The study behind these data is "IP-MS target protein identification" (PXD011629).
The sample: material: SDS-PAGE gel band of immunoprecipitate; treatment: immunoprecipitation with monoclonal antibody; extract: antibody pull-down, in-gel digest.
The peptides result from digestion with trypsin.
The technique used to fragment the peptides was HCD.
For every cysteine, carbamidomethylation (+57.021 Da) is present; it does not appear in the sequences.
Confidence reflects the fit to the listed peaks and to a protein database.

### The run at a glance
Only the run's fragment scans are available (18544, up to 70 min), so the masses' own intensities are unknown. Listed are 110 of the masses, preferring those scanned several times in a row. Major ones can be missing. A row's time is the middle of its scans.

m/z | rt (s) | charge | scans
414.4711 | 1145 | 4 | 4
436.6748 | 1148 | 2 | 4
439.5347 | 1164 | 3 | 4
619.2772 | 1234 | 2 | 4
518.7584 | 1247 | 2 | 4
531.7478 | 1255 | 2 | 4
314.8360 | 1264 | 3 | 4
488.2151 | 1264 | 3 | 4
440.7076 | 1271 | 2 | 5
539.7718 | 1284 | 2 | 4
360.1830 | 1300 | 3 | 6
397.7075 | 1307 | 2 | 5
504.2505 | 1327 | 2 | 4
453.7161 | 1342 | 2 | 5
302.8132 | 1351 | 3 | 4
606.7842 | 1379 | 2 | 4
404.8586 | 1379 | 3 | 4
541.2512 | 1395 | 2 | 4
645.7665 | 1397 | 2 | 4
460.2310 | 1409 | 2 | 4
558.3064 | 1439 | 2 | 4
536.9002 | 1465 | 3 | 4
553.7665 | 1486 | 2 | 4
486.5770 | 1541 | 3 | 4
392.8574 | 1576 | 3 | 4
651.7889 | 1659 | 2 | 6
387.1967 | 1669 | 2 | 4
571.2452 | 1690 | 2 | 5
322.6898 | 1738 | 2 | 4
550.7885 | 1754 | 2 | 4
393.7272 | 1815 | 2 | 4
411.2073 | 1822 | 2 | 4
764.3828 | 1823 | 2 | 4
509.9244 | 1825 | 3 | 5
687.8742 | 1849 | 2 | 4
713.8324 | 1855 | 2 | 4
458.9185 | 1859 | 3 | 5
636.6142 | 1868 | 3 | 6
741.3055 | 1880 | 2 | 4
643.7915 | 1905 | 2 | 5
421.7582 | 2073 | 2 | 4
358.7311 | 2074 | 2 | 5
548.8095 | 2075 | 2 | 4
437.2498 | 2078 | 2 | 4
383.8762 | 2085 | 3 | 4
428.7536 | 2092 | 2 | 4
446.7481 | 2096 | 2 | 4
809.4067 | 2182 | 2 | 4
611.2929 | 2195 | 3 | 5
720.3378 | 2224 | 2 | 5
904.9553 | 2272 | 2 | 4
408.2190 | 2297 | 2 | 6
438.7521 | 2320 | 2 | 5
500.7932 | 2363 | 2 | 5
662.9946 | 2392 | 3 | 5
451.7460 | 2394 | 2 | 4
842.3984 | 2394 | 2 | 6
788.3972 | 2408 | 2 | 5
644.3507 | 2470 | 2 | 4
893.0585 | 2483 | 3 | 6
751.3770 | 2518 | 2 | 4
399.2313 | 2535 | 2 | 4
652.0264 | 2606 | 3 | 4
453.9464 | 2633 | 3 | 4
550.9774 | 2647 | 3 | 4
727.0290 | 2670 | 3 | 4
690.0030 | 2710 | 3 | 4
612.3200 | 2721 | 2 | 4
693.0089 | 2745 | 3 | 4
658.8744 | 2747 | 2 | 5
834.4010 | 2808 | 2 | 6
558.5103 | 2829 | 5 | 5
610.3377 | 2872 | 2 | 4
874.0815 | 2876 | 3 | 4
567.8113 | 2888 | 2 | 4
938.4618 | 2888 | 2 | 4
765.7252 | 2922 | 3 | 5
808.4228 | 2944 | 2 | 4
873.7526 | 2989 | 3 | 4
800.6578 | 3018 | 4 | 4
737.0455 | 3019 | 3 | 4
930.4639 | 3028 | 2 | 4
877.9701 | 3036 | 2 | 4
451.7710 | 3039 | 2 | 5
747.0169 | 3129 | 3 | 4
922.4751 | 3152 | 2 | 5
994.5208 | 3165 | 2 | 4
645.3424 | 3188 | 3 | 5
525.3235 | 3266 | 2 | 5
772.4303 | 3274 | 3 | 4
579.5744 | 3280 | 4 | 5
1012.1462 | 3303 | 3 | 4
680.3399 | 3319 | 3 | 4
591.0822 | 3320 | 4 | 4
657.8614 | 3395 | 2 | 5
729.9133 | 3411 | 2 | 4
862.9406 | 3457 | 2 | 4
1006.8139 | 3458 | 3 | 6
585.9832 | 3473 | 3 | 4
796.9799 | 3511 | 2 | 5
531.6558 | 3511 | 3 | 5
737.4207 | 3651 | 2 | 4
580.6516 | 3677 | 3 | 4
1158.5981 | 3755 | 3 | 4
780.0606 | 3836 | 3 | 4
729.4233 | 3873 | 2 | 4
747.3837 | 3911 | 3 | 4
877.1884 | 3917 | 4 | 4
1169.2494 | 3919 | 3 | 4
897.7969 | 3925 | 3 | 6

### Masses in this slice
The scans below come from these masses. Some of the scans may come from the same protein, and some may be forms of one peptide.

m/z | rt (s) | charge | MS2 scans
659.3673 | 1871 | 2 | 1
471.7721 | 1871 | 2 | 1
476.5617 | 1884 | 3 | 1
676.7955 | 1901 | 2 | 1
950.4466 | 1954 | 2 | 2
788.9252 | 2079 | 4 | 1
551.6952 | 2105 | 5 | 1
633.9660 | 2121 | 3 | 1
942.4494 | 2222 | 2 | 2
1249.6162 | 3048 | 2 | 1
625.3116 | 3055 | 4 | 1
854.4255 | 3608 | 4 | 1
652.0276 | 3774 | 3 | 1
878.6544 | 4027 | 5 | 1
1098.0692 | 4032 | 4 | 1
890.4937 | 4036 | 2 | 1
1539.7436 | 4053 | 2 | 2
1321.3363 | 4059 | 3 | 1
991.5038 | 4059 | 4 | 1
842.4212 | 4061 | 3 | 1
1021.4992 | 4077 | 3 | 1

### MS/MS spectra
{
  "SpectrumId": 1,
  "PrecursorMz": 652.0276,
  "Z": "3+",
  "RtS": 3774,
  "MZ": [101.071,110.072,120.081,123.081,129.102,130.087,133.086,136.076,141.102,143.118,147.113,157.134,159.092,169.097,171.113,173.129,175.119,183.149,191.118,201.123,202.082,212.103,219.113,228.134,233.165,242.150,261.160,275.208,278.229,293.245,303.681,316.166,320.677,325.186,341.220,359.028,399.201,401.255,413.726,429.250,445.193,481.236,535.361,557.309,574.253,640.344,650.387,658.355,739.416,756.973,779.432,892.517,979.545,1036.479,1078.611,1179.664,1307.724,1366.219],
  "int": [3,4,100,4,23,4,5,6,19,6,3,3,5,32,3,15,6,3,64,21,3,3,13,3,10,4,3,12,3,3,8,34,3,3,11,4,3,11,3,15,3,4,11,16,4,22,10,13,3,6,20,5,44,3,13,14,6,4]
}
Marked peaks: y1 +K 147.113 | y2 +K 275.208 | y4 +FL 535.361 | y5 +D 650.387 | y6 +E 779.432 | y7 +L 892.517 | y8 +S 979.545 | y9 +V 1078.611 | y10 +T 1179.664 | y11 +Q 1307.724 | b2 +AF 219.113 | b3 +P 316.166 | y1-H2O 129.102 | y1-NH3 130.087 | a2 191.118 | int(PA-CO) 141.102 | int(PA) 169.097 | int(TV-CO) 173.129 | int(TV) 201.123 | int(FL-CO) 233.165 | int(LQ) 242.150 | int(FL) 261.160 | int(PAFL) 429.250 | int(SLED) 445.193 | int(PAFLQ) 557.309 | int(PAFLQT) 658.355 | imm Q 101.071 | imm F 120.081
Best match: AFPAFLQTVSLEDFLKK, firm
From: NADH dehydrogenase (ubiquinone) complex I, assembly factor 6 (NDUFAF6, Q330K2, Homo sapiens)

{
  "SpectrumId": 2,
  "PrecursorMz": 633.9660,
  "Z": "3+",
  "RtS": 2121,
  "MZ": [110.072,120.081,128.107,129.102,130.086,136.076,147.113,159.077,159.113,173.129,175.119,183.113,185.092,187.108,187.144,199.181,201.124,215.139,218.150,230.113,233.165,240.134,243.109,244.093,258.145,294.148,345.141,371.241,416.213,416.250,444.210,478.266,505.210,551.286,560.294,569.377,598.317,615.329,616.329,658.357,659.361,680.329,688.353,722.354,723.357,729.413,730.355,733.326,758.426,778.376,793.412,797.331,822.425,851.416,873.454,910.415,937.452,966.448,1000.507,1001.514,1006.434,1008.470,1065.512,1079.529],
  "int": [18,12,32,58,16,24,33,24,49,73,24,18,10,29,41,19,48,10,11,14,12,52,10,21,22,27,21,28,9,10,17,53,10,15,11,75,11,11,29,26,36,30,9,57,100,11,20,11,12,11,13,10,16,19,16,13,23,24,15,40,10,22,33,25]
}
Marked peaks: y1 +K 147.113 | y2 +M(ox) 294.148 | y5 +ASV 551.286 | y6 +E 680.329 | y7 +I 793.412 | b2 +TI 215.139 | b3 +R 371.241 | b8 1006.434 | y1-H2O 129.102 | y1-NH3 130.086 | y4-CH4SO 416.250 | y6-CH4SO 616.329 | y7-CH4SO 729.413 | a2 187.144
Best match: TIRPMDM(diox)ETIEASVM(ox)K, speculative or TIRPM(diox)DMETIEASVM(ox)K, speculative
The fragments leave the site open.
From: Pyruvate dehydrogenase E1 component subunit beta, mitochondrial (PDHB, P11177, Homo sapiens), if the peptide is right

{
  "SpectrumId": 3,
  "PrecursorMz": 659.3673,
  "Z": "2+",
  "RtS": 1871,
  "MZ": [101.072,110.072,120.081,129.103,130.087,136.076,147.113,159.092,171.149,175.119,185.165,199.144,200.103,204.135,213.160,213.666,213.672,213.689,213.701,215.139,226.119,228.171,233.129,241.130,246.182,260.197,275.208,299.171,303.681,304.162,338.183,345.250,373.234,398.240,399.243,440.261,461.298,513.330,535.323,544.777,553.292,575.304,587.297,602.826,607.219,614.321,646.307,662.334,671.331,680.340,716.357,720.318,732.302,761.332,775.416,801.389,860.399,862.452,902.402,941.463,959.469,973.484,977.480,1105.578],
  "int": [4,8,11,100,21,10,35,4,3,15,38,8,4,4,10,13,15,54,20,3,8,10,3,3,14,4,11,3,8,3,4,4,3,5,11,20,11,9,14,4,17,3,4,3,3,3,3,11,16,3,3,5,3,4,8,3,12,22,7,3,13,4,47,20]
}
Marked peaks: y1 +K 147.113 | y2 +V 246.182 | y3 +V 345.250 | y5 +DD 575.304 | y6 +S 662.334 | y7 +L 775.416 | y8 +S 862.452 | y9 +D 977.480 | y10 +K 1105.578 | y10++ 553.292 | y11++ +V 602.826 | b2 +IV 213.160 | b9 973.484 | y1-H2O 129.103 | y1-NH3 130.087 | y2-H2O 228.171 | y9-H2O 959.469 | y10-NH3++ 544.777 | a2 185.165
Best match: IVKDSLSDDVVK, firm
From: Hydroxysteroid dehydrogenase-like protein 2 (HSDL2, Q6YN16, Homo sapiens)

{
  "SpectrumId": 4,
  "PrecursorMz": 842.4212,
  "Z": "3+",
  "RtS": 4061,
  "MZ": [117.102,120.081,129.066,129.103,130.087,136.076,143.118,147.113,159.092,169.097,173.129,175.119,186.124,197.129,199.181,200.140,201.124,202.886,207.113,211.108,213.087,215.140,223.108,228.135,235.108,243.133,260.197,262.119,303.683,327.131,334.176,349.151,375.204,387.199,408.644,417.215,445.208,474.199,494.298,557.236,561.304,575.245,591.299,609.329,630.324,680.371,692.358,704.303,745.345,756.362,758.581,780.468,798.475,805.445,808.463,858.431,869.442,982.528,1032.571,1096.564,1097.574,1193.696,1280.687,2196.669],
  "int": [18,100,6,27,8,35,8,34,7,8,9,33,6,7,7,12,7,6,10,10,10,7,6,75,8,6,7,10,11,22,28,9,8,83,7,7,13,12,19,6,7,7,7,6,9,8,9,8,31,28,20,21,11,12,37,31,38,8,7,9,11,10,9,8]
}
Marked peaks: y1 +K 147.113 | y2 +I 260.197 | y4 +SF 494.298 | y5 +D 609.329 | y6 +M(ox) 756.362 | y7 +L 869.442 | y8 +L 982.528 | y9 +N 1096.564 | b2 +VQ 228.135 | b5 +YGI 561.304 | y1-H2O 129.103 | y1-NH3 130.087 | y6-CH4SO 692.358 | y7-CH4SO 805.445 | y9-CH4SO 1032.571 | y11-CH4SO 1280.687 | b2-NH3 211.108 | a2 200.140 | int(PDN) 327.131 | int(YGI) 334.176 | int(QYG) 349.151 | int(FNL) 375.204 | int(FPDN) 474.199 | int(PDNFT) 575.245 | imm F 120.081 | imm Y 136.076 | y9 isotope 1097.574
Best match: VQYGIFPDNFTFNLLM(ox)DSFIK, firm
From: Small ribosomal subunit protein mS27 (MRPS27, Q92552, Homo sapiens)

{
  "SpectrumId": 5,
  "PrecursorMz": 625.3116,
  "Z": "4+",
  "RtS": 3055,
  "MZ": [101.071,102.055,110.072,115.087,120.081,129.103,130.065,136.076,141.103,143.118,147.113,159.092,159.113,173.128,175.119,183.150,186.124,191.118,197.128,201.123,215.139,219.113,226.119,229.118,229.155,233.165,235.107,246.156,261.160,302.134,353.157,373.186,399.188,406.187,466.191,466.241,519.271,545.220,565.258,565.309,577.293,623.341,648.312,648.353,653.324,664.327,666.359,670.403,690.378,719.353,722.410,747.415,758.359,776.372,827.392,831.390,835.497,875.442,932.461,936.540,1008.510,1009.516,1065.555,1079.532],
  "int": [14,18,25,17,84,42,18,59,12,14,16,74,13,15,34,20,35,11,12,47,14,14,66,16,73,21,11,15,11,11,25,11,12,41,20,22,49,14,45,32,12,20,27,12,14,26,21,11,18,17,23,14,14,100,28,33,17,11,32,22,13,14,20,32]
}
Marked peaks: y1 +R 175.119 | y2 +A 246.156 | y3 +C 406.187 | y4 +I 519.271 | y5 +E 648.312 | y6 +A 719.353 | y7 +G 776.372 | y8 +V 875.442 | y9 +G 932.461 | y10 +F 1079.532 | b3 +TNH 353.157 | b4 +L 466.241 | b5 +V 565.309 | b6 +T 666.359 | b10 1008.510 | y7-H2O 758.359 | b7-H2O 747.415 | int(VT-CO) 173.128 | int(VT) 201.123 | int(PQ) 226.119 | int(VE) 229.118 | int(PQF) 373.186 | imm Q 101.071 | imm E 102.055 | imm H 110.072 | imm F 120.081 | imm W 159.092 | b10 isotope 1009.516
Best match: TNHLVTVEGGWPQFGVGAEICAR, firm
From: Pyruvate dehydrogenase E1 component subunit beta, mitochondrial (PDHB, P11177, Homo sapiens)

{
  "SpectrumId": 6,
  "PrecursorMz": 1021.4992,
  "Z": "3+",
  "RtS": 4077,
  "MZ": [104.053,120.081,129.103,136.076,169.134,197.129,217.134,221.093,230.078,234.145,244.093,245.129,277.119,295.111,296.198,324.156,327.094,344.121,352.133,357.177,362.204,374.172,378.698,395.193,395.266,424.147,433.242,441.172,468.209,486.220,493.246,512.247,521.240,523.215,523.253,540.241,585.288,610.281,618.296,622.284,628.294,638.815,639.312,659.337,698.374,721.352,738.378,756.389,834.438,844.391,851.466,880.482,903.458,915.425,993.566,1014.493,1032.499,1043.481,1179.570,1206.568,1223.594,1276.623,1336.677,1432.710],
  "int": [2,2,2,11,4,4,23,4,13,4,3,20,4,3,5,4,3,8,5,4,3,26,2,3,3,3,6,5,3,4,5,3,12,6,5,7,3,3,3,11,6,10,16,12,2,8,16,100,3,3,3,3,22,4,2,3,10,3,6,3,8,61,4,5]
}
Marked peaks: y2 +SK 234.145 | y3 +Q 362.204 | y4 +A 433.242 | y6 +PE 659.337 | y7 +P 756.389 | y7++ 378.698 | y8 +F 903.458 | y9 +E 1032.499 | y10 +F 1179.570 | y11 +P 1276.623 | y11++ 638.815 | y13 +GV 1432.710 | b2 +DN 230.078 | b3 +N 344.121 | b4 +P 441.172 | b5 +V 540.241 | b6 +V 639.312 | b7 +V 738.378 | b8 +L 851.466 | b11 +ENE 1223.594 | b12 +L 1336.677 | y1-H2O 129.103 | y9-H2O 1014.493 | b3-NH3 327.094 | b4-NH3 424.147 | b5-NH3 523.215 | b6-NH3 622.284 | b7-NH3 721.352 | b8-NH3 834.438 | b11-NH3 1206.568 | a5 512.247 | int(PV-CO) 169.134 | int(PV) 197.129 | int(PF-CO) 217.134 | int(YG) 221.093 | int(EN) 244.093 | int(PF) 245.129 | int(FE) 277.119 | int(MY) 295.111 | int(PVV) 296.198 | int(PPE) 324.156 | int(MYG) 352.133 | int(LEN) 357.177 | int(PFE) 374.172 | int(PPEA) 395.193 | int(PVVV) 395.266 | int(LENE) 486.220 | int(PFEF) 521.240 | int(PPEAQ) 523.253 | int(PPEAQS) 610.281 | int(PFEFP) 618.296 | imm M 104.053 | imm F 120.081 | imm Y 136.076
Best match: DNNPVVVLENELMYGVPFEFPPEAQSK, firm
From: Pyruvate dehydrogenase E1 component subunit beta, mitochondrial (PDHB, P11177, Homo sapiens)

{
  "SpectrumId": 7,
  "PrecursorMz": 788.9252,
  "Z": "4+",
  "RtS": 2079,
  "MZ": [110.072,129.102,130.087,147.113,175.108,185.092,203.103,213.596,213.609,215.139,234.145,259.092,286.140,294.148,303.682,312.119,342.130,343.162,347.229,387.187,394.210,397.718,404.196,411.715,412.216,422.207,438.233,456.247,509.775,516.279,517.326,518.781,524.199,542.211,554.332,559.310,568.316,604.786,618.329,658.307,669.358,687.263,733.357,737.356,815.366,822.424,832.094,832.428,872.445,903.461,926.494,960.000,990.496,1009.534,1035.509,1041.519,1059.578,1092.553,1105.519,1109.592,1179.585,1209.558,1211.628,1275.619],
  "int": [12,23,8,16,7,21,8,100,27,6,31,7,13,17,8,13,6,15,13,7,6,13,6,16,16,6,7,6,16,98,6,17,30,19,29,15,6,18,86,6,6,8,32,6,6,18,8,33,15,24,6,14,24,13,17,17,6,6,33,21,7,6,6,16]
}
Marked peaks: y1 +K 147.113 | y2 +S 234.145 | y3 +L 347.229 | y18++ 960.000 | y19++ +V 1009.534 | y21++ +TV 1109.592 | b7 822.424 | b7++ 411.715 | b9++ +IT 518.781 | b10++ +V 568.316 | b22+++ 832.094 | y1-H2O 129.102 | y1-NH3 130.087 | b9-H2O++ 509.775 | b10-H2O++ 559.310 | a2 215.139 | int(EAAA) 343.162 | imm H 110.072 | b7++ isotope 412.216
Best match: IERQGTHITVVSHSRPVGHCLEAAAVLSK, good
From: Pyruvate dehydrogenase E1 component subunit beta, mitochondrial (PDHB, P11177, Homo sapiens)
Probably mixed in: TTTGLDSAVDPVQM(ox)K/2 at m/z 789.89, with b2 203.103 | y2 294.148 | y3 422.207 | y5 618.329 | y6 733.357 | y7 832.428 | y8 903.461 | y9 990.496 | y10 1105.519 | y12 1275.619

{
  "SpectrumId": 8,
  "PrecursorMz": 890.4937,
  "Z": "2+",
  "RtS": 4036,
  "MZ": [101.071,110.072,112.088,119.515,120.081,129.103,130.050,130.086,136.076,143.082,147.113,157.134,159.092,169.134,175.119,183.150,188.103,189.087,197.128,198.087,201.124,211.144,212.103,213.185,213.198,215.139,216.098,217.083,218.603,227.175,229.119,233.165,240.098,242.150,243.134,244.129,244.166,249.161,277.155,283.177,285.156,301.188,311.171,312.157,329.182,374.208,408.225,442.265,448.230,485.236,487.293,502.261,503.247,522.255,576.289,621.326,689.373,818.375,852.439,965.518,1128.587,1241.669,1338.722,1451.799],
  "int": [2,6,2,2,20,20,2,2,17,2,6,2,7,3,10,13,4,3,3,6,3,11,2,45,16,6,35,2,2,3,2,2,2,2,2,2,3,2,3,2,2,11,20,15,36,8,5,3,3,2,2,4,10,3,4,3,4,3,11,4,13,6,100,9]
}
Marked peaks: y1 +R 175.119 | y3 +SW 448.230 | y4 +Q 576.289 | y5 +I 689.373 | y6 +Y 852.439 | y7 +L 965.518 | y8 +Y 1128.587 | y9 +L 1241.669 | y10 +P 1338.722 | y11 +L 1451.799 | b2 +NT 216.098 | b3 +L 329.182 | b4 +L 442.265 | b2-H2O 198.087 | b3-H2O 311.171 | b3-NH3 312.157 | a2 188.103 | a3 301.188 | int(LP-CO) 183.150 | int(TL-H2O) 197.128 | int(LP) 211.144 | int(TL) 215.139 | int(LL) 227.175 | int(IQ) 242.150 | int(LY-CO) 249.161 | int(LY) 277.155 | int(PLY) 374.208 | int(LPLY) 487.293 | imm Q 101.071 | imm R-NH3 112.088 | imm Y 136.076 | imm W 159.092
Best match: NTLLPLYLYIQSWR, firm
From: NADH dehydrogenase (ubiquinone) complex I, assembly factor 6 (NDUFAF6, Q330K2, Homo sapiens)

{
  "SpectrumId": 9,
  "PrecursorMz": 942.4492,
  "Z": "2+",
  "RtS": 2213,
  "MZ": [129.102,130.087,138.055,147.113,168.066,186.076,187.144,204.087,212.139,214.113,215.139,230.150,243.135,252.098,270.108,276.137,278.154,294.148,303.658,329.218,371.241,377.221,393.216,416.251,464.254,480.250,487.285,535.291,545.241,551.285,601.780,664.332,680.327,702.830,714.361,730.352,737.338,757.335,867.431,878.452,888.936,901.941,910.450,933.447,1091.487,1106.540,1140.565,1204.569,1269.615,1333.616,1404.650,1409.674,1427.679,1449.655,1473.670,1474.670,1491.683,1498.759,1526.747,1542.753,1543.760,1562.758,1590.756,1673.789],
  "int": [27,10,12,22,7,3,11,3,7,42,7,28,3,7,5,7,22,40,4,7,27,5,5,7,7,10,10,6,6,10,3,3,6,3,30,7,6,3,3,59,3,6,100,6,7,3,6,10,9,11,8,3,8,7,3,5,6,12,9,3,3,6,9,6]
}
Marked peaks: y1 +K 147.113 | y2 +M(ox) 294.148 | y3 +V 393.216 | y4 +S 480.250 | y5 +A 551.285 | y6 +E 680.327 | y13++ 757.335 | b2 +TI 215.139 | b3 +R 371.241 | b6 +PMD 714.361 | b9 +M(ox)ET 1091.487 | b10 +I 1204.569 | b11 +E 1333.616 | b12 +A 1404.650 | b12++ 702.830 | b13 +S 1491.683 | b14 +V 1590.756 | y1-H2O 129.102 | y1-NH3 130.087 | y2-CH4SO 230.150 | y2-H2O 276.137 | y3-CH4SO 329.218 | y4-CH4SO 416.251 | y5-CH4SO 487.285 | y10-CH4SO 1106.540 | y13-CH4SO 1449.655 | b10-CH4SO 1140.565 | b11-CH4SO 1269.615 | b13-CH4SO 1427.679 | b13-H2O 1473.670 | b13-H2O++ 737.338 | b14-CH4SO 1526.747 | b15-CH4SO 1673.789 | a2 187.144 | a14 1562.758 | precursor-CH4SO++ 910.450 | precursor-H2O++ 933.447 | b13-H2O isotope 1474.670
Best match: TIRPMDM(ox)ETIEASVM(ox)K, good or TIRPM(ox)DMETIEASVM(ox)K, speculative
The fragments leave the site open.
From: Pyruvate dehydrogenase E1 component subunit beta, mitochondrial (PDHB, P11177, Homo sapiens)

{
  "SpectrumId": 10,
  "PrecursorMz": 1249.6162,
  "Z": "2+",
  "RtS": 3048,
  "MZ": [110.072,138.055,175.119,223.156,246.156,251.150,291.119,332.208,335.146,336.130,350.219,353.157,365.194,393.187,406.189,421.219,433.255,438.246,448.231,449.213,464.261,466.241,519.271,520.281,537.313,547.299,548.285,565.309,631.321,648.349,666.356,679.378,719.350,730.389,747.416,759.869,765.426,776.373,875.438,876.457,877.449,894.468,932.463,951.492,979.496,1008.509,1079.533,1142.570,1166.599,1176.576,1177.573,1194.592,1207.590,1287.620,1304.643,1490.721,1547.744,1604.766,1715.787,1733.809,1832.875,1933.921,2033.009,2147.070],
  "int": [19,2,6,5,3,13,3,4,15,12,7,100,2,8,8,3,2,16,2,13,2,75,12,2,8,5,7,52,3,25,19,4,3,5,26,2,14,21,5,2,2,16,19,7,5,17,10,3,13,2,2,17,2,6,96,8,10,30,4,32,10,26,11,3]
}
Same neutral mass as scan 5, at another charge and at about the same time. The peaks in common include that scan's y2, y3, y4, y6, y7, y8, y9 and y10.
Marked peaks: y1 +R 175.119 | y2 +A 246.156 | y3 +C 406.189 | y4 +I 519.271 | y6 +AE 719.350 | y7 +G 776.373 | y8 +V 875.438 | y9 +G 932.463 | y10 +F 1079.533 | y11 +Q 1207.590 | y12 +P 1304.643 | y13 +W 1490.721 | y14 +G 1547.744 | y15 +G 1604.766 | y16 +E 1733.809 | y17 +V 1832.875 | y18 +T 1933.921 | y19 +V 2033.009 | b3 +TNH 353.157 | b4 +L 466.241 | b5 +V 565.309 | b6 +T 666.356 | b7 +V 765.426 | b8 +E 894.468 | b9 +G 951.492 | b10 +G 1008.509 | b11 +W 1194.592 | y12-NH3 1287.620 | y16-H2O 1715.787 | b3-H2O 335.146 | b3-NH3 336.130 | b4-H2O 448.231 | b4-NH3 449.213 | b5-H2O 547.299 | b5-NH3 548.285 | b6-H2O 648.349 | b7-H2O 747.416 | b8-H2O 876.457 | b8-NH3 877.449 | b11-H2O 1176.576 | b11-NH3 1177.573 | a4 438.246 | a5 537.313 | a11 1166.599 | int(HL-CO) 223.156 | int(HL) 251.150 | int(HLV) 350.219 | int(NHL) 365.194 | int(NHLV) 464.261 | imm H 110.072
Best match: TNHLVTVEGGWPQFGVGAEICAR, firm
From: Pyruvate dehydrogenase E1 component subunit beta, mitochondrial (PDHB, P11177, Homo sapiens)

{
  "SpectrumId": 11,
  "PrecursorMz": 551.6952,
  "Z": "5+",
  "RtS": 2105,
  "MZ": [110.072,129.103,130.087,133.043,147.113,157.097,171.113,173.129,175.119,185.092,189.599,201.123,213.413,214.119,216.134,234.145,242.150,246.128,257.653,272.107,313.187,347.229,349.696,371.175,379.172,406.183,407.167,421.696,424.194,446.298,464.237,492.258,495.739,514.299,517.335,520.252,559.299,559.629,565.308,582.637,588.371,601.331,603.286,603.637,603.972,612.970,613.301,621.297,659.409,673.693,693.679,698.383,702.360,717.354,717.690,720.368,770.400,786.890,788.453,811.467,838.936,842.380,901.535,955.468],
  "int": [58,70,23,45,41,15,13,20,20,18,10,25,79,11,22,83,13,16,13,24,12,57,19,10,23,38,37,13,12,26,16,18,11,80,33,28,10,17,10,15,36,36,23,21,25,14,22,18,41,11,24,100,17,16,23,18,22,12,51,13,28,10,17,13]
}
Relative to scan 7, the neutral mass is about 398.23 Da lighter. Recurring here: scan 7's y1, y2 and y3. Moved by the same mass: that scan's b7 to 424.194 (b4 here).
Marked peaks: y1 +K 147.113 | y2 +S 234.145 | y3 +L 347.229 | y4 +V 446.298 | y5 +A 517.335 | y6 +A 588.371 | y7 +A 659.409 | y8 +E 788.453 | y9 +L 901.535 | b4 424.194 | y1-H2O 129.103 | y1-NH3 130.087 | y2-H2O 216.134 | b4-H2O 406.183 | b4-NH3 407.167 | b5-NH3 520.252 | b6-NH3 621.297 | b7-NH3 720.368 | b16-NH3++ 838.936 | int(VG) 157.097 | int(AV) 171.113 | int(TV-CO) 173.129 | int(TV) 201.123 | int(AAA) 214.119 | int(AAV) 242.150 | int(AAAV) 313.187 | imm H 110.072 | imm C(cam) 133.043
Best match: QGTHITVVSHSRPVGHCLEAAAVLSK, good
From: Pyruvate dehydrogenase E1 component subunit beta, mitochondrial (PDHB, P11177, Homo sapiens)

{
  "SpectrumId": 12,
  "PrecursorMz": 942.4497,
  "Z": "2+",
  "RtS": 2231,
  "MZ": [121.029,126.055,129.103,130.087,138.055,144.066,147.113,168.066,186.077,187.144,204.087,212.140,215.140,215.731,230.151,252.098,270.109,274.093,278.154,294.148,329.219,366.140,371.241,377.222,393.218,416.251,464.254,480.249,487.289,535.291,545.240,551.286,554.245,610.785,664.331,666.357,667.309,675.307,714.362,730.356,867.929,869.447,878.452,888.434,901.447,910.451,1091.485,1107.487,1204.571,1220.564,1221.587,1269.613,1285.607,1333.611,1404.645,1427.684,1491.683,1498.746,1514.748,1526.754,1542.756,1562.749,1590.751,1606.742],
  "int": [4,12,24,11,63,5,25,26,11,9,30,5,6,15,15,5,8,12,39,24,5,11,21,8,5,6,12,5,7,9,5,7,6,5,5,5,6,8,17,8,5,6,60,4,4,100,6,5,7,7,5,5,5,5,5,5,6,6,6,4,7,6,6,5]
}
Same precursor as scan 9 and at about the same time. The peaks in common include scan 9's b12, b13, b14, y1, y2, y3, y4 and y5.
Marked peaks: y1 +K 147.113 | y2 +M(ox) 294.148 | y3 +V 393.218 | y4 +S 480.249 | y5 +A 551.286 | b2 +TI 215.140 | b3 +R 371.241 | b6 +PMD 714.362 | b9 +M(ox)ET 1091.485 | b10 +I 1204.571 | b11 +E 1333.611 | b11++ 667.309 | b12 +A 1404.645 | b13 +S 1491.683 | b14 +V 1590.751 | y1-H2O 129.103 | y1-NH3 130.087 | y2-CH4SO 230.151 | y3-CH4SO 329.219 | y4-CH4SO 416.251 | y5-CH4SO 487.289 | b11-CH4SO 1269.613 | b13-CH4SO 1427.684 | b14-CH4SO 1526.754 | a2 187.144 | a14 1562.749 | precursor-CH4SO++ 910.451
Best match: TIRPMDM(ox)ETIEASVM(ox)K, fair or TIRPM(ox)DMETIEASVM(ox)K, speculative
The fragments leave the site open.
From: Pyruvate dehydrogenase E1 component subunit beta, mitochondrial (PDHB, P11177, Homo sapiens)

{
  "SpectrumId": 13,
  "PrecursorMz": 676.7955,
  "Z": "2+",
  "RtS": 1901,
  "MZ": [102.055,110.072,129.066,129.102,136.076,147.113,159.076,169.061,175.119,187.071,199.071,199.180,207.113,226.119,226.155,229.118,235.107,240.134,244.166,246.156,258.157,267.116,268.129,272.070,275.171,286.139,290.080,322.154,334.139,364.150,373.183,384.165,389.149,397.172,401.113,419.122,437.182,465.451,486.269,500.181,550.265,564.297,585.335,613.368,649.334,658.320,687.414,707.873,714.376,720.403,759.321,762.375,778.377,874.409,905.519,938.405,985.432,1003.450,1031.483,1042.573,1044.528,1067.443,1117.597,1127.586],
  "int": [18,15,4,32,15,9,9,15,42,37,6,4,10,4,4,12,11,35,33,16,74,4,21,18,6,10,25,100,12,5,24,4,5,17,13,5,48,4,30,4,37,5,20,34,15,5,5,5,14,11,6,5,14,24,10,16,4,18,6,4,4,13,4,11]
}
Marked peaks: y1 +R 175.119 | y2 +M(ox) 322.154 | y3 +N(deam) 437.182 | y4 +I 550.265 | y5 +V 649.334 | y6 +E 778.377 | y7 +C 938.405 | y8 +E 1067.443 | b2 +EG 187.071 | b3 +V 286.139 | y2-CH4SO 258.157 | y3-CH4SO 373.183 | y4-CH4SO 486.269 | y5-CH4SO 585.335 | y6-CH4SO 714.376 | y7-CH4SO 874.409 | y8-CH4SO 1003.450 | b2-H2O 169.061 | b3-H2O 268.129 | b4-H2O 397.172 | a1 102.055 | a2 159.076 | int(VEC) 389.149 | int(ECE-H2O) 401.113 | int(ECE) 419.122
Best match: EGVECEVIN(deam)M(ox)R, firm
From: Pyruvate dehydrogenase E1 component subunit beta, mitochondrial (PDHB, P11177, Homo sapiens)

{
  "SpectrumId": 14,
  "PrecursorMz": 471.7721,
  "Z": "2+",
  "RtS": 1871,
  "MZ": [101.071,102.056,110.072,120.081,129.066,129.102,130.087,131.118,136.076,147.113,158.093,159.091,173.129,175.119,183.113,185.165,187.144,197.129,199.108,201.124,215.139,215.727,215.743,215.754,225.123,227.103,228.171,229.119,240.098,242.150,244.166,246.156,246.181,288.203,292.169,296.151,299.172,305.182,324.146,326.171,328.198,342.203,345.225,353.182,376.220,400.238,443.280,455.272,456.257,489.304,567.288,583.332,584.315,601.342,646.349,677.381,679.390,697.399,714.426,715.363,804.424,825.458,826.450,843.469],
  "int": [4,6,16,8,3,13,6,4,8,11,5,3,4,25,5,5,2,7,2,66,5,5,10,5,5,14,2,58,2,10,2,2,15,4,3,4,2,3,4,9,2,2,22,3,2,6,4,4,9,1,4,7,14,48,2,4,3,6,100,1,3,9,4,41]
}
Marked peaks: y1 +R 175.119 | y2 +L 288.203 | y3 +G 345.225 | y5 +QQ 601.342 | y6 +L 714.426 | y7 +E 843.469 | b2 +VE 229.119 | b3 +L 342.203 | y1-NH3 158.093 | y3-NH3 328.198 | y4-H2O 455.272 | y4-NH3 456.257 | y5-NH3 584.315 | y6-NH3 697.399 | y7-H2O 825.458 | y7-NH3 826.450 | a2 201.124 | int(LQ) 242.150 | int(QGL) 299.172 | imm Q 101.071 | imm E 102.056
Best match: VELQQGLR, firm
From: Small ribosomal subunit protein mS27 (MRPS27, Q92552, Homo sapiens)

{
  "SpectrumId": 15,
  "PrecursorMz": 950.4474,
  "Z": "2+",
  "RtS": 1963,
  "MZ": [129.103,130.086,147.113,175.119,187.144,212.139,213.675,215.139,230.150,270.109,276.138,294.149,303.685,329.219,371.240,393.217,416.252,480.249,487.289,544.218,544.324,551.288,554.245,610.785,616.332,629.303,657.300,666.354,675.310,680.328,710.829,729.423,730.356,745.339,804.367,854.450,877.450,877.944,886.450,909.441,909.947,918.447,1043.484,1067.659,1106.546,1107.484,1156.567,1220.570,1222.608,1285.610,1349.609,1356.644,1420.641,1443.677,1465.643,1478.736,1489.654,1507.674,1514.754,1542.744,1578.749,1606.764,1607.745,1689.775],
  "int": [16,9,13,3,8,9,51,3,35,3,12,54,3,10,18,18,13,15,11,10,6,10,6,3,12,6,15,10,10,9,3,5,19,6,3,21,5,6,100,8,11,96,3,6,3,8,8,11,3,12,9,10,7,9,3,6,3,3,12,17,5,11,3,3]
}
Relative to scan 9, this peptide measures about 16.00 Da heavier. The peaks in common include scan 9's b2, b3, y1, y2, y3, y4, y5 and y6. Moved by the same mass, divided by the ion's charge: scan 9's b9 to 1107.484, b10 to 1220.570, b11 to 1349.609, b12 to 1420.641, b12++ to 710.829.
Marked peaks: y1 +K 147.113 | y2 +M(ox) 294.149 | y3 +V 393.217 | y4 +S 480.249 | y5 +A 551.288 | y6 +E 680.328 | b2 +TI 215.139 | b3 +R 371.240 | b9 1107.484 | b9++ 554.245 | b10 +I 1220.570 | b10++ 610.785 | b11 +E 1349.609 | b11++ 675.310 | b12 +A 1420.641 | b12++ 710.829 | b13 +S 1507.674 | b14 +V 1606.764 | y1-H2O 129.103 | y1-NH3 130.086 | y2-CH4SO 230.150 | y2-H2O 276.138 | y3-CH4SO 329.219 | y4-CH4SO 416.252 | y5-CH4SO 487.289 | y6-CH4SO 616.332 | b13-H2O 1489.654 | b13-H2O++ 745.339 | b15-CH4SO 1689.775 | a2 187.144 | a14 1578.749 | precursor-CH4SO++ 918.447
Best match: TIRPMDM(diox)ETIEASVM(ox)K, fair or TIRPM(diox)DMETIEASVM(ox)K, speculative
The fragments leave the site open.
From: Pyruvate dehydrogenase E1 component subunit beta, mitochondrial (PDHB, P11177, Homo sapiens)

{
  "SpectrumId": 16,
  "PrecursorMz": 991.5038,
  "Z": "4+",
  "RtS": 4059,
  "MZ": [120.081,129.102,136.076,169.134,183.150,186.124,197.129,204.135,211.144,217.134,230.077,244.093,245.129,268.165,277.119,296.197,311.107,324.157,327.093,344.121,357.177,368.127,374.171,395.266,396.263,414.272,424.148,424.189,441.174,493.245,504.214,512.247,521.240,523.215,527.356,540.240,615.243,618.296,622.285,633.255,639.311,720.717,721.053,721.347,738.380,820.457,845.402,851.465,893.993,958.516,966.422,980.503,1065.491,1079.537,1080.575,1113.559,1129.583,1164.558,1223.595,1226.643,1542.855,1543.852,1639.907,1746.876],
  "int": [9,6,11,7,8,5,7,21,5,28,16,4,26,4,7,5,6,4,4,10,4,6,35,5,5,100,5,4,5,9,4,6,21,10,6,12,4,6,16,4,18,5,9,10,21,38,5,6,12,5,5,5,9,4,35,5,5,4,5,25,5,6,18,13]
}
Marked peaks: y2 +GK 204.135 | y4 +PI 414.272 | y5 +I 527.356 | y14 1542.855 | y15 +P 1639.907 | y15++ 820.457 | y16++ +F 893.993 | y17++ +E 958.516 | y19++ +PF 1080.575 | y19+++ 720.717 | b2 +DN 230.077 | b3 +N 344.121 | b4 +P 441.174 | b5 +V 540.240 | b6 +V 639.311 | b7 +V 738.380 | b8 +L 851.465 | b9 +E 980.503 | b11 +NE 1223.595 | y1-H2O 129.102 | y2-H2O 186.124 | y4-H2O 396.263 | b3-NH3 327.093 | b4-NH3 424.148 | b5-NH3 523.215 | b6-NH3 622.285 | b7-NH3 721.347 | a5 512.247 | int(PV-CO) 169.134 | int(IP-CO) 183.150 | int(PV) 197.129 | int(IP) 211.144 | int(PF-CO) 217.134 | int(EN) 244.093 | int(PF) 245.129 | int(PIG) 268.165 | int(FE) 277.119 | int(PVV) 296.197 | int(M(ox)Y) 311.107 | int(PPE) 324.157 | int(LEN) 357.177 | int(M(ox)YG) 368.127 | int(PFE) 374.171 | int(PVVV) 395.266 | int(LM(ox)Y) 424.189 | int(NELM(ox)) 504.214 | int(PFEF) 521.240 | int(PFEFP) 618.296 | imm F 120.081 | imm Y 136.076 | y19+++ isotope 721.053 | y14 isotope 1543.852
Best match: DNNPVVVLENELM(ox)YGVPFEFPPEAQSKDFLIPIGK with an M+1 precursor, firm
From: Pyruvate dehydrogenase E1 component subunit beta, mitochondrial (PDHB, P11177, Homo sapiens)

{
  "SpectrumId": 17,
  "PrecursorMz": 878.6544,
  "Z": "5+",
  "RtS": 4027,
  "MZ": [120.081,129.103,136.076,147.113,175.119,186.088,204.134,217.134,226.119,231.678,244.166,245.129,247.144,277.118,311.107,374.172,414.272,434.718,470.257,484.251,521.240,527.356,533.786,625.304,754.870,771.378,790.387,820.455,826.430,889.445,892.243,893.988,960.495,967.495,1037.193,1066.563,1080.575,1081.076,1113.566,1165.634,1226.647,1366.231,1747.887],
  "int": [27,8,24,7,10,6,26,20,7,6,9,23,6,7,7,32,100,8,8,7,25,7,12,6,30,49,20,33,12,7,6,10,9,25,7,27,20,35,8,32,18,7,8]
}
Marked peaks: y1 +K 147.113 | y2 +G 204.134 | y4 +PI 414.272 | y5 +I 527.356 | y15++ 820.455 | y16++ +F 893.988 | y19++ +PFE 1080.575 | b7 771.378 | b8++ +P 434.718 | b9 +V 967.495 | b9++ 484.251 | b10 +V 1066.563 | b10++ 533.786 | b11 +V 1165.634 | y1-H2O 129.103 | a3 244.166 | int(PF-CO) 217.134 | int(PF) 245.129 | int(FE) 277.118 | int(M(ox)Y) 311.107 | int(PFE) 374.172 | int(PFEF) 521.240 | imm F 120.081 | imm Y 136.076 | y19++ isotope 1081.076
Best match: SAIRDNNPVVVLENELM(ox)YGVPFEFPPEAQSKDFLIPIGK, good
From: Pyruvate dehydrogenase E1 component subunit beta, mitochondrial (PDHB, P11177, Homo sapiens)

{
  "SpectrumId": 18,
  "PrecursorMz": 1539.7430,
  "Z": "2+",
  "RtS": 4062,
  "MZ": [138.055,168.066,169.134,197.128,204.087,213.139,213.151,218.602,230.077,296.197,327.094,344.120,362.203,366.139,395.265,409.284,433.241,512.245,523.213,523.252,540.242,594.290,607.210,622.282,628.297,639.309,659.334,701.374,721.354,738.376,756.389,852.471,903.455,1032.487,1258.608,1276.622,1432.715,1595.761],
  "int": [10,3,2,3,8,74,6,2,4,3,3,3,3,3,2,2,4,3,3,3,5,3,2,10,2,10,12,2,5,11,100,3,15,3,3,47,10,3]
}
Against scan 6, this peptide measures about 16.00 Da heavier. Shared peaks include scan 6's b7, y3, y4, y6, y7, y8, y11 and y13.
Marked peaks: y3 +QSK 362.203 | y4 +A 433.241 | y6 +PE 659.334 | y7 +P 756.389 | y8 +F 903.455 | y11 +PFE 1276.622 | y13 +GV 1432.715 | y14 +Y 1595.761 | b2 +DN 230.077 | b3 +N 344.120 | b5 +PV 540.242 | b6 +V 639.309 | b7 +V 738.376 | y11-H2O 1258.608 | b3-NH3 327.094 | b5-NH3 523.213 | b6-NH3 622.282 | b7-NH3 721.354 | a5 512.245 | int(PV-CO) 169.134 | int(PV) 197.128 | int(PVV) 296.197 | int(PVVV) 395.265 | int(PPEAQ) 523.252
Best match: DNNPVVVLENELM(ox)YGVPFEFPPEAQSK, firm
From: Pyruvate dehydrogenase E1 component subunit beta, mitochondrial (PDHB, P11177, Homo sapiens)

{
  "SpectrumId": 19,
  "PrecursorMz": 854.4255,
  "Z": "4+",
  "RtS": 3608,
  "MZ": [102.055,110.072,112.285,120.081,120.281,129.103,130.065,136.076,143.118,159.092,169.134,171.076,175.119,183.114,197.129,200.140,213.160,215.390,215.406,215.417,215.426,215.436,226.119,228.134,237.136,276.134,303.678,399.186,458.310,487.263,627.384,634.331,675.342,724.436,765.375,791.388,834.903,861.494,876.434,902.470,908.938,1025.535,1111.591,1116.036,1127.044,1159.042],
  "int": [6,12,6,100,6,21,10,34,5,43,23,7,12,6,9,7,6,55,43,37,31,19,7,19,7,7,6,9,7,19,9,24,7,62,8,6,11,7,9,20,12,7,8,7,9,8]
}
Marked peaks: y1 +R 175.119 | y5 627.384 | y6 +P 724.436 | y7 +H 861.494 | y9 +YS 1111.591 | y12++ +M(ox)WH 791.388 | y13++ +S 834.903 | y18++ 1159.042 | b2 +LN 228.134 | b8 902.470 | y18-CH4SO++ 1127.044 | a2 200.140 | int(PV-CO) 169.134 | int(PV) 197.129 | int(PVSD) 399.186 | imm E 102.055 | imm H 110.072 | imm F 120.081 | imm Y 136.076 | imm W 159.092
Best match: LNKDNLGFPVSDWLFSM(ox)WHYSHPPLLER, good
From: CAAX prenyl protease 1 homolog (ZMPSTE24, O75844, Homo sapiens)

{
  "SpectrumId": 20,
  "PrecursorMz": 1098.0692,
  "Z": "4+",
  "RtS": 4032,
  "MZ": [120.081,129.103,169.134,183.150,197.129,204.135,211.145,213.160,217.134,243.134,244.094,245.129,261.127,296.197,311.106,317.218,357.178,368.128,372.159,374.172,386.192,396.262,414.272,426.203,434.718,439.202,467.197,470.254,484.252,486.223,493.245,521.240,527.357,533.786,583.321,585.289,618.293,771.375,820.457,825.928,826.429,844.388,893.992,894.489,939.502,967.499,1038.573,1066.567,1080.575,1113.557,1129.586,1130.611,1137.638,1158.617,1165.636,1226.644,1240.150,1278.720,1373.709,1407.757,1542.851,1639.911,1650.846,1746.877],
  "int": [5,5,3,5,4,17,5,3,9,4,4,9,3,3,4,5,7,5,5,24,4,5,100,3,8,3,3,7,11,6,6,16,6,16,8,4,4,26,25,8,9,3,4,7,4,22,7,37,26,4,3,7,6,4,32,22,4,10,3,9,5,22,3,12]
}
Same neutral mass as scan 17, at another charge and at about the same time. Recurring here: scan 17's b10++, b11, y2, y4, y5, y15++, y16++ and y19++.
Marked peaks: y2 +GK 204.135 | y3 +I 317.218 | y4 +P 414.272 | y5 +I 527.357 | y14 1542.851 | y15 +P 1639.911 | y15++ 820.457 | y16++ +F 893.992 | y19++ +PFE 1080.575 | y21++ +GV 1158.617 | y22++ +Y 1240.150 | b7 771.375 | b7++ 386.192 | b8++ +P 434.718 | b9 +V 967.499 | b9++ 484.252 | b10 +V 1066.567 | b10++ 533.786 | b11 +V 1165.636 | b11++ 583.321 | b12 +L 1278.720 | b13 +E 1407.757 | b15 +NE 1650.846 | b15++ 825.928 | y1-H2O 129.103 | y4-H2O 396.262 | b8-NH3++ 426.203 | a9 939.502 | a10 1038.573 | a11 1137.638 | int(PV-CO) 169.134 | int(IP-CO) 183.150 | int(PV) 197.129 | int(IP) 211.145 | int(VL) 213.160 | int(PF-CO) 217.134 | int(LE) 243.134 | int(EN) 244.094 | int(PF) 245.129 | int(LM(ox)) 261.127 | int(PVV) 296.197 | int(M(ox)Y) 311.106 | int(LEN) 357.178 | int(M(ox)YG) 368.128 | int(PFE) 374.172 | int(M(ox)YGV) 467.197 | int(LENE) 486.223 | int(PFEF) 521.240 | int(PFEFP) 618.293 | imm F 120.081 | b15++ isotope 826.429 | y16++ isotope 894.489
Best match: SAIRDNNPVVVLENELM(ox)YGVPFEFPPEAQSKDFLIPIGK, good
From: Pyruvate dehydrogenase E1 component subunit beta, mitochondrial (PDHB, P11177, Homo sapiens)

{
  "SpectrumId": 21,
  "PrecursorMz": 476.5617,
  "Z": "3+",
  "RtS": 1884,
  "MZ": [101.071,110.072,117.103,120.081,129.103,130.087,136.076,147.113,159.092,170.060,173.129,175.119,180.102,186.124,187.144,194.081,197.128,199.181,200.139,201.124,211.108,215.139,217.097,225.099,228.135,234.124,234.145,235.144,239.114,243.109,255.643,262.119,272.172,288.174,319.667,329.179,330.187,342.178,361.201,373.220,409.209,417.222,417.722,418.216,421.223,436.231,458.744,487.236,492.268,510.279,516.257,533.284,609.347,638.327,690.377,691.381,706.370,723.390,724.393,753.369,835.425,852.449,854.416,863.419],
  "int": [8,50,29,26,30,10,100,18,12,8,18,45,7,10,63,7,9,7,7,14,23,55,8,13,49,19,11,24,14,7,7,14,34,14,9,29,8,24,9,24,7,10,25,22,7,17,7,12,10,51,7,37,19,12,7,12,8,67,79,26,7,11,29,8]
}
Marked peaks: y1 +R 175.119 | y4 +GGF 436.231 | y5 +P 533.284 | y7 +GY 753.369 | y8 +T 854.416 | y3-H2O 361.201 | y5-NH3 516.257 | y9-H2O++ 487.236 | a2 235.144 | int(GGF) 262.119 | imm H 110.072 | imm F 120.081 | imm Y 136.076
Best match: VYSSHTGYPGGFR, good
From: Large ribosomal subunit protein uL13m (MRPL13, Q9BYD1, Homo sapiens)

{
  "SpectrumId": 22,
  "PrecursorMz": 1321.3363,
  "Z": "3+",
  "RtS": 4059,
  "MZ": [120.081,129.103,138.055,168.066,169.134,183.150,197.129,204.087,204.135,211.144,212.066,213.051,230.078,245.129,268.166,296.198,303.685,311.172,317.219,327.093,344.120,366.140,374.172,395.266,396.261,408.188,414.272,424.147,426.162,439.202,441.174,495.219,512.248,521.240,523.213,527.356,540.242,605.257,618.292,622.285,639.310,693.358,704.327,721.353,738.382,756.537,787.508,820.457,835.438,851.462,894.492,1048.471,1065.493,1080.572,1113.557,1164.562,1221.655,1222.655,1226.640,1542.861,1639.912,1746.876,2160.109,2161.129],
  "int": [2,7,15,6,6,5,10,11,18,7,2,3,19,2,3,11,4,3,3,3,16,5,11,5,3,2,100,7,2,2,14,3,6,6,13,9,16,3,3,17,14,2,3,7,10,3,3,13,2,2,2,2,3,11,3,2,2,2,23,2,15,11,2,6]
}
Relative to scan 17, this peptide measures about 427.25 Da lighter. Recurring here: scan 17's y2, y4, y5, y15++ and y19++. Moved by the same mass: scan 17's b7 to 344.120 (b3 here), b9 to 540.242 (b5 here), b10 to 639.310 (b6 here), b11 to 738.382 (b7 here).
Marked peaks: y2 +GK 204.135 | y3 +I 317.219 | y4 +P 414.272 | y5 +I 527.356 | y7 +FL 787.508 | y14 1542.861 | y15 +P 1639.912 | y15++ 820.457 | y19++ 1080.572 | b2 +DN 230.078 | b3 +N 344.120 | b4 +P 441.174 | b5 +V 540.242 | b6 +V 639.310 | b7 +V 738.382 | b8 +L 851.462 | y1-H2O 129.103 | y4-H2O 396.261 | b2-H2O 212.066 | b2-NH3 213.051 | b3-NH3 327.093 | b4-NH3 424.147 | b5-NH3 523.213 | b6-NH3 622.285 | b7-NH3 721.353 | a5 512.248 | int(PV-CO) 169.134 | int(IP-CO) 183.150 | int(PV) 197.129 | int(IP) 211.144 | int(PF) 245.129 | int(PIG) 268.166 | int(PVV) 296.198 | int(NPV) 311.172 | int(PFE) 374.172 | int(PVVV) 395.266 | int(PFEF) 521.240 | int(PFEFP) 618.292 | imm F 120.081
Best match: DNNPVVVLENELM(ox)YGVPFEFPPEAQSKDFLIPIGK, good
From: Pyruvate dehydrogenase E1 component subunit beta, mitochondrial (PDHB, P11177, Homo sapiens)

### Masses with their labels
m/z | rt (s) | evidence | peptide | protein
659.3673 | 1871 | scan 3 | IVKDSLSDDVVK | HSDL2
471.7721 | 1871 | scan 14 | VELQQGLR | MRPS27
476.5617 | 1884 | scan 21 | VYSSHTGYPGGFR | MRPL13
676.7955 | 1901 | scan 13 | EGVECEVIN(deam)M(ox)R | PDHB
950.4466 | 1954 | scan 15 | TIRPMDM(diox)ETIEASVM(ox)K (site uncertain) | PDHB
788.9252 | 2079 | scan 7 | IERQGTHITVVSHSRPVGHCLEAAAVLSK | PDHB
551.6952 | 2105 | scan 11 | QGTHITVVSHSRPVGHCLEAAAVLSK | PDHB
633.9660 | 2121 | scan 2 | TIRPMDM(diox)ETIEASVM(ox)K (only a guess) | PDHB, if the peptide is right
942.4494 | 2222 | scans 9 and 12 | TIRPMDM(ox)ETIEASVM(ox)K (site uncertain) | PDHB
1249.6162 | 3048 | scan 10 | TNHLVTVEGGWPQFGVGAEICAR | PDHB
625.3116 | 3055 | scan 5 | TNHLVTVEGGWPQFGVGAEICAR | PDHB
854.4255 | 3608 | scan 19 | LNKDNLGFPVSDWLFSM(ox)WHYSHPPLLER | ZMPSTE24
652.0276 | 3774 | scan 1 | AFPAFLQTVSLEDFLKK | NDUFAF6
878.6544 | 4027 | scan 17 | SAIRDNNPVVVLENELM(ox)YGVPFEFPPEAQSKDFLIPIGK | PDHB
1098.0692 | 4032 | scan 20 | SAIRDNNPVVVLENELM(ox)YGVPFEFPPEAQSKDFLIPIGK | PDHB
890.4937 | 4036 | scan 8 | NTLLPLYLYIQSWR | NDUFAF6
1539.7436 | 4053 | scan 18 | DNNPVVVLENELM(ox)YGVPFEFPPEAQSK | PDHB
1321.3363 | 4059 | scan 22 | DNNPVVVLENELM(ox)YGVPFEFPPEAQSKDFLIPIGK | PDHB
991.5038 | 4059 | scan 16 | DNNPVVVLENELM(ox)YGVPFEFPPEAQSKDFLIPIGK with an M+1 precursor | PDHB
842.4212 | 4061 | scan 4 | VQYGIFPDNFTFNLLM(ox)DSFIK | MRPS27
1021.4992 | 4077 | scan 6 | DNNPVVVLENELMYGVPFEFPPEAQSK | PDHB

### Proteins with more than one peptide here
- Scans 1 and 8: 2 peptides of NADH dehydrogenase (ubiquinone) complex I, assembly factor 6 (NDUFAF6, Q330K2, Homo sapiens). These scans cover residues 284-300 and 317-330 of its 333 residues.
- Scans 4 and 14: 2 peptides of Small ribosomal subunit protein mS27 (MRPS27, Q92552, Homo sapiens). These scans cover residues 133-153 and 234-241 of its 414 residues.
- Scans 5, 6, 7, 9, 10, 11, 12, 13, 15, 16, 17, 18, 20 and 22: 8 peptides of Pyruvate dehydrogenase E1 component subunit beta, mitochondrial (PDHB, P11177, Homo sapiens). These scans cover residues 189-227 and 230-308 of its 359 residues. Scan 2 may belong here too.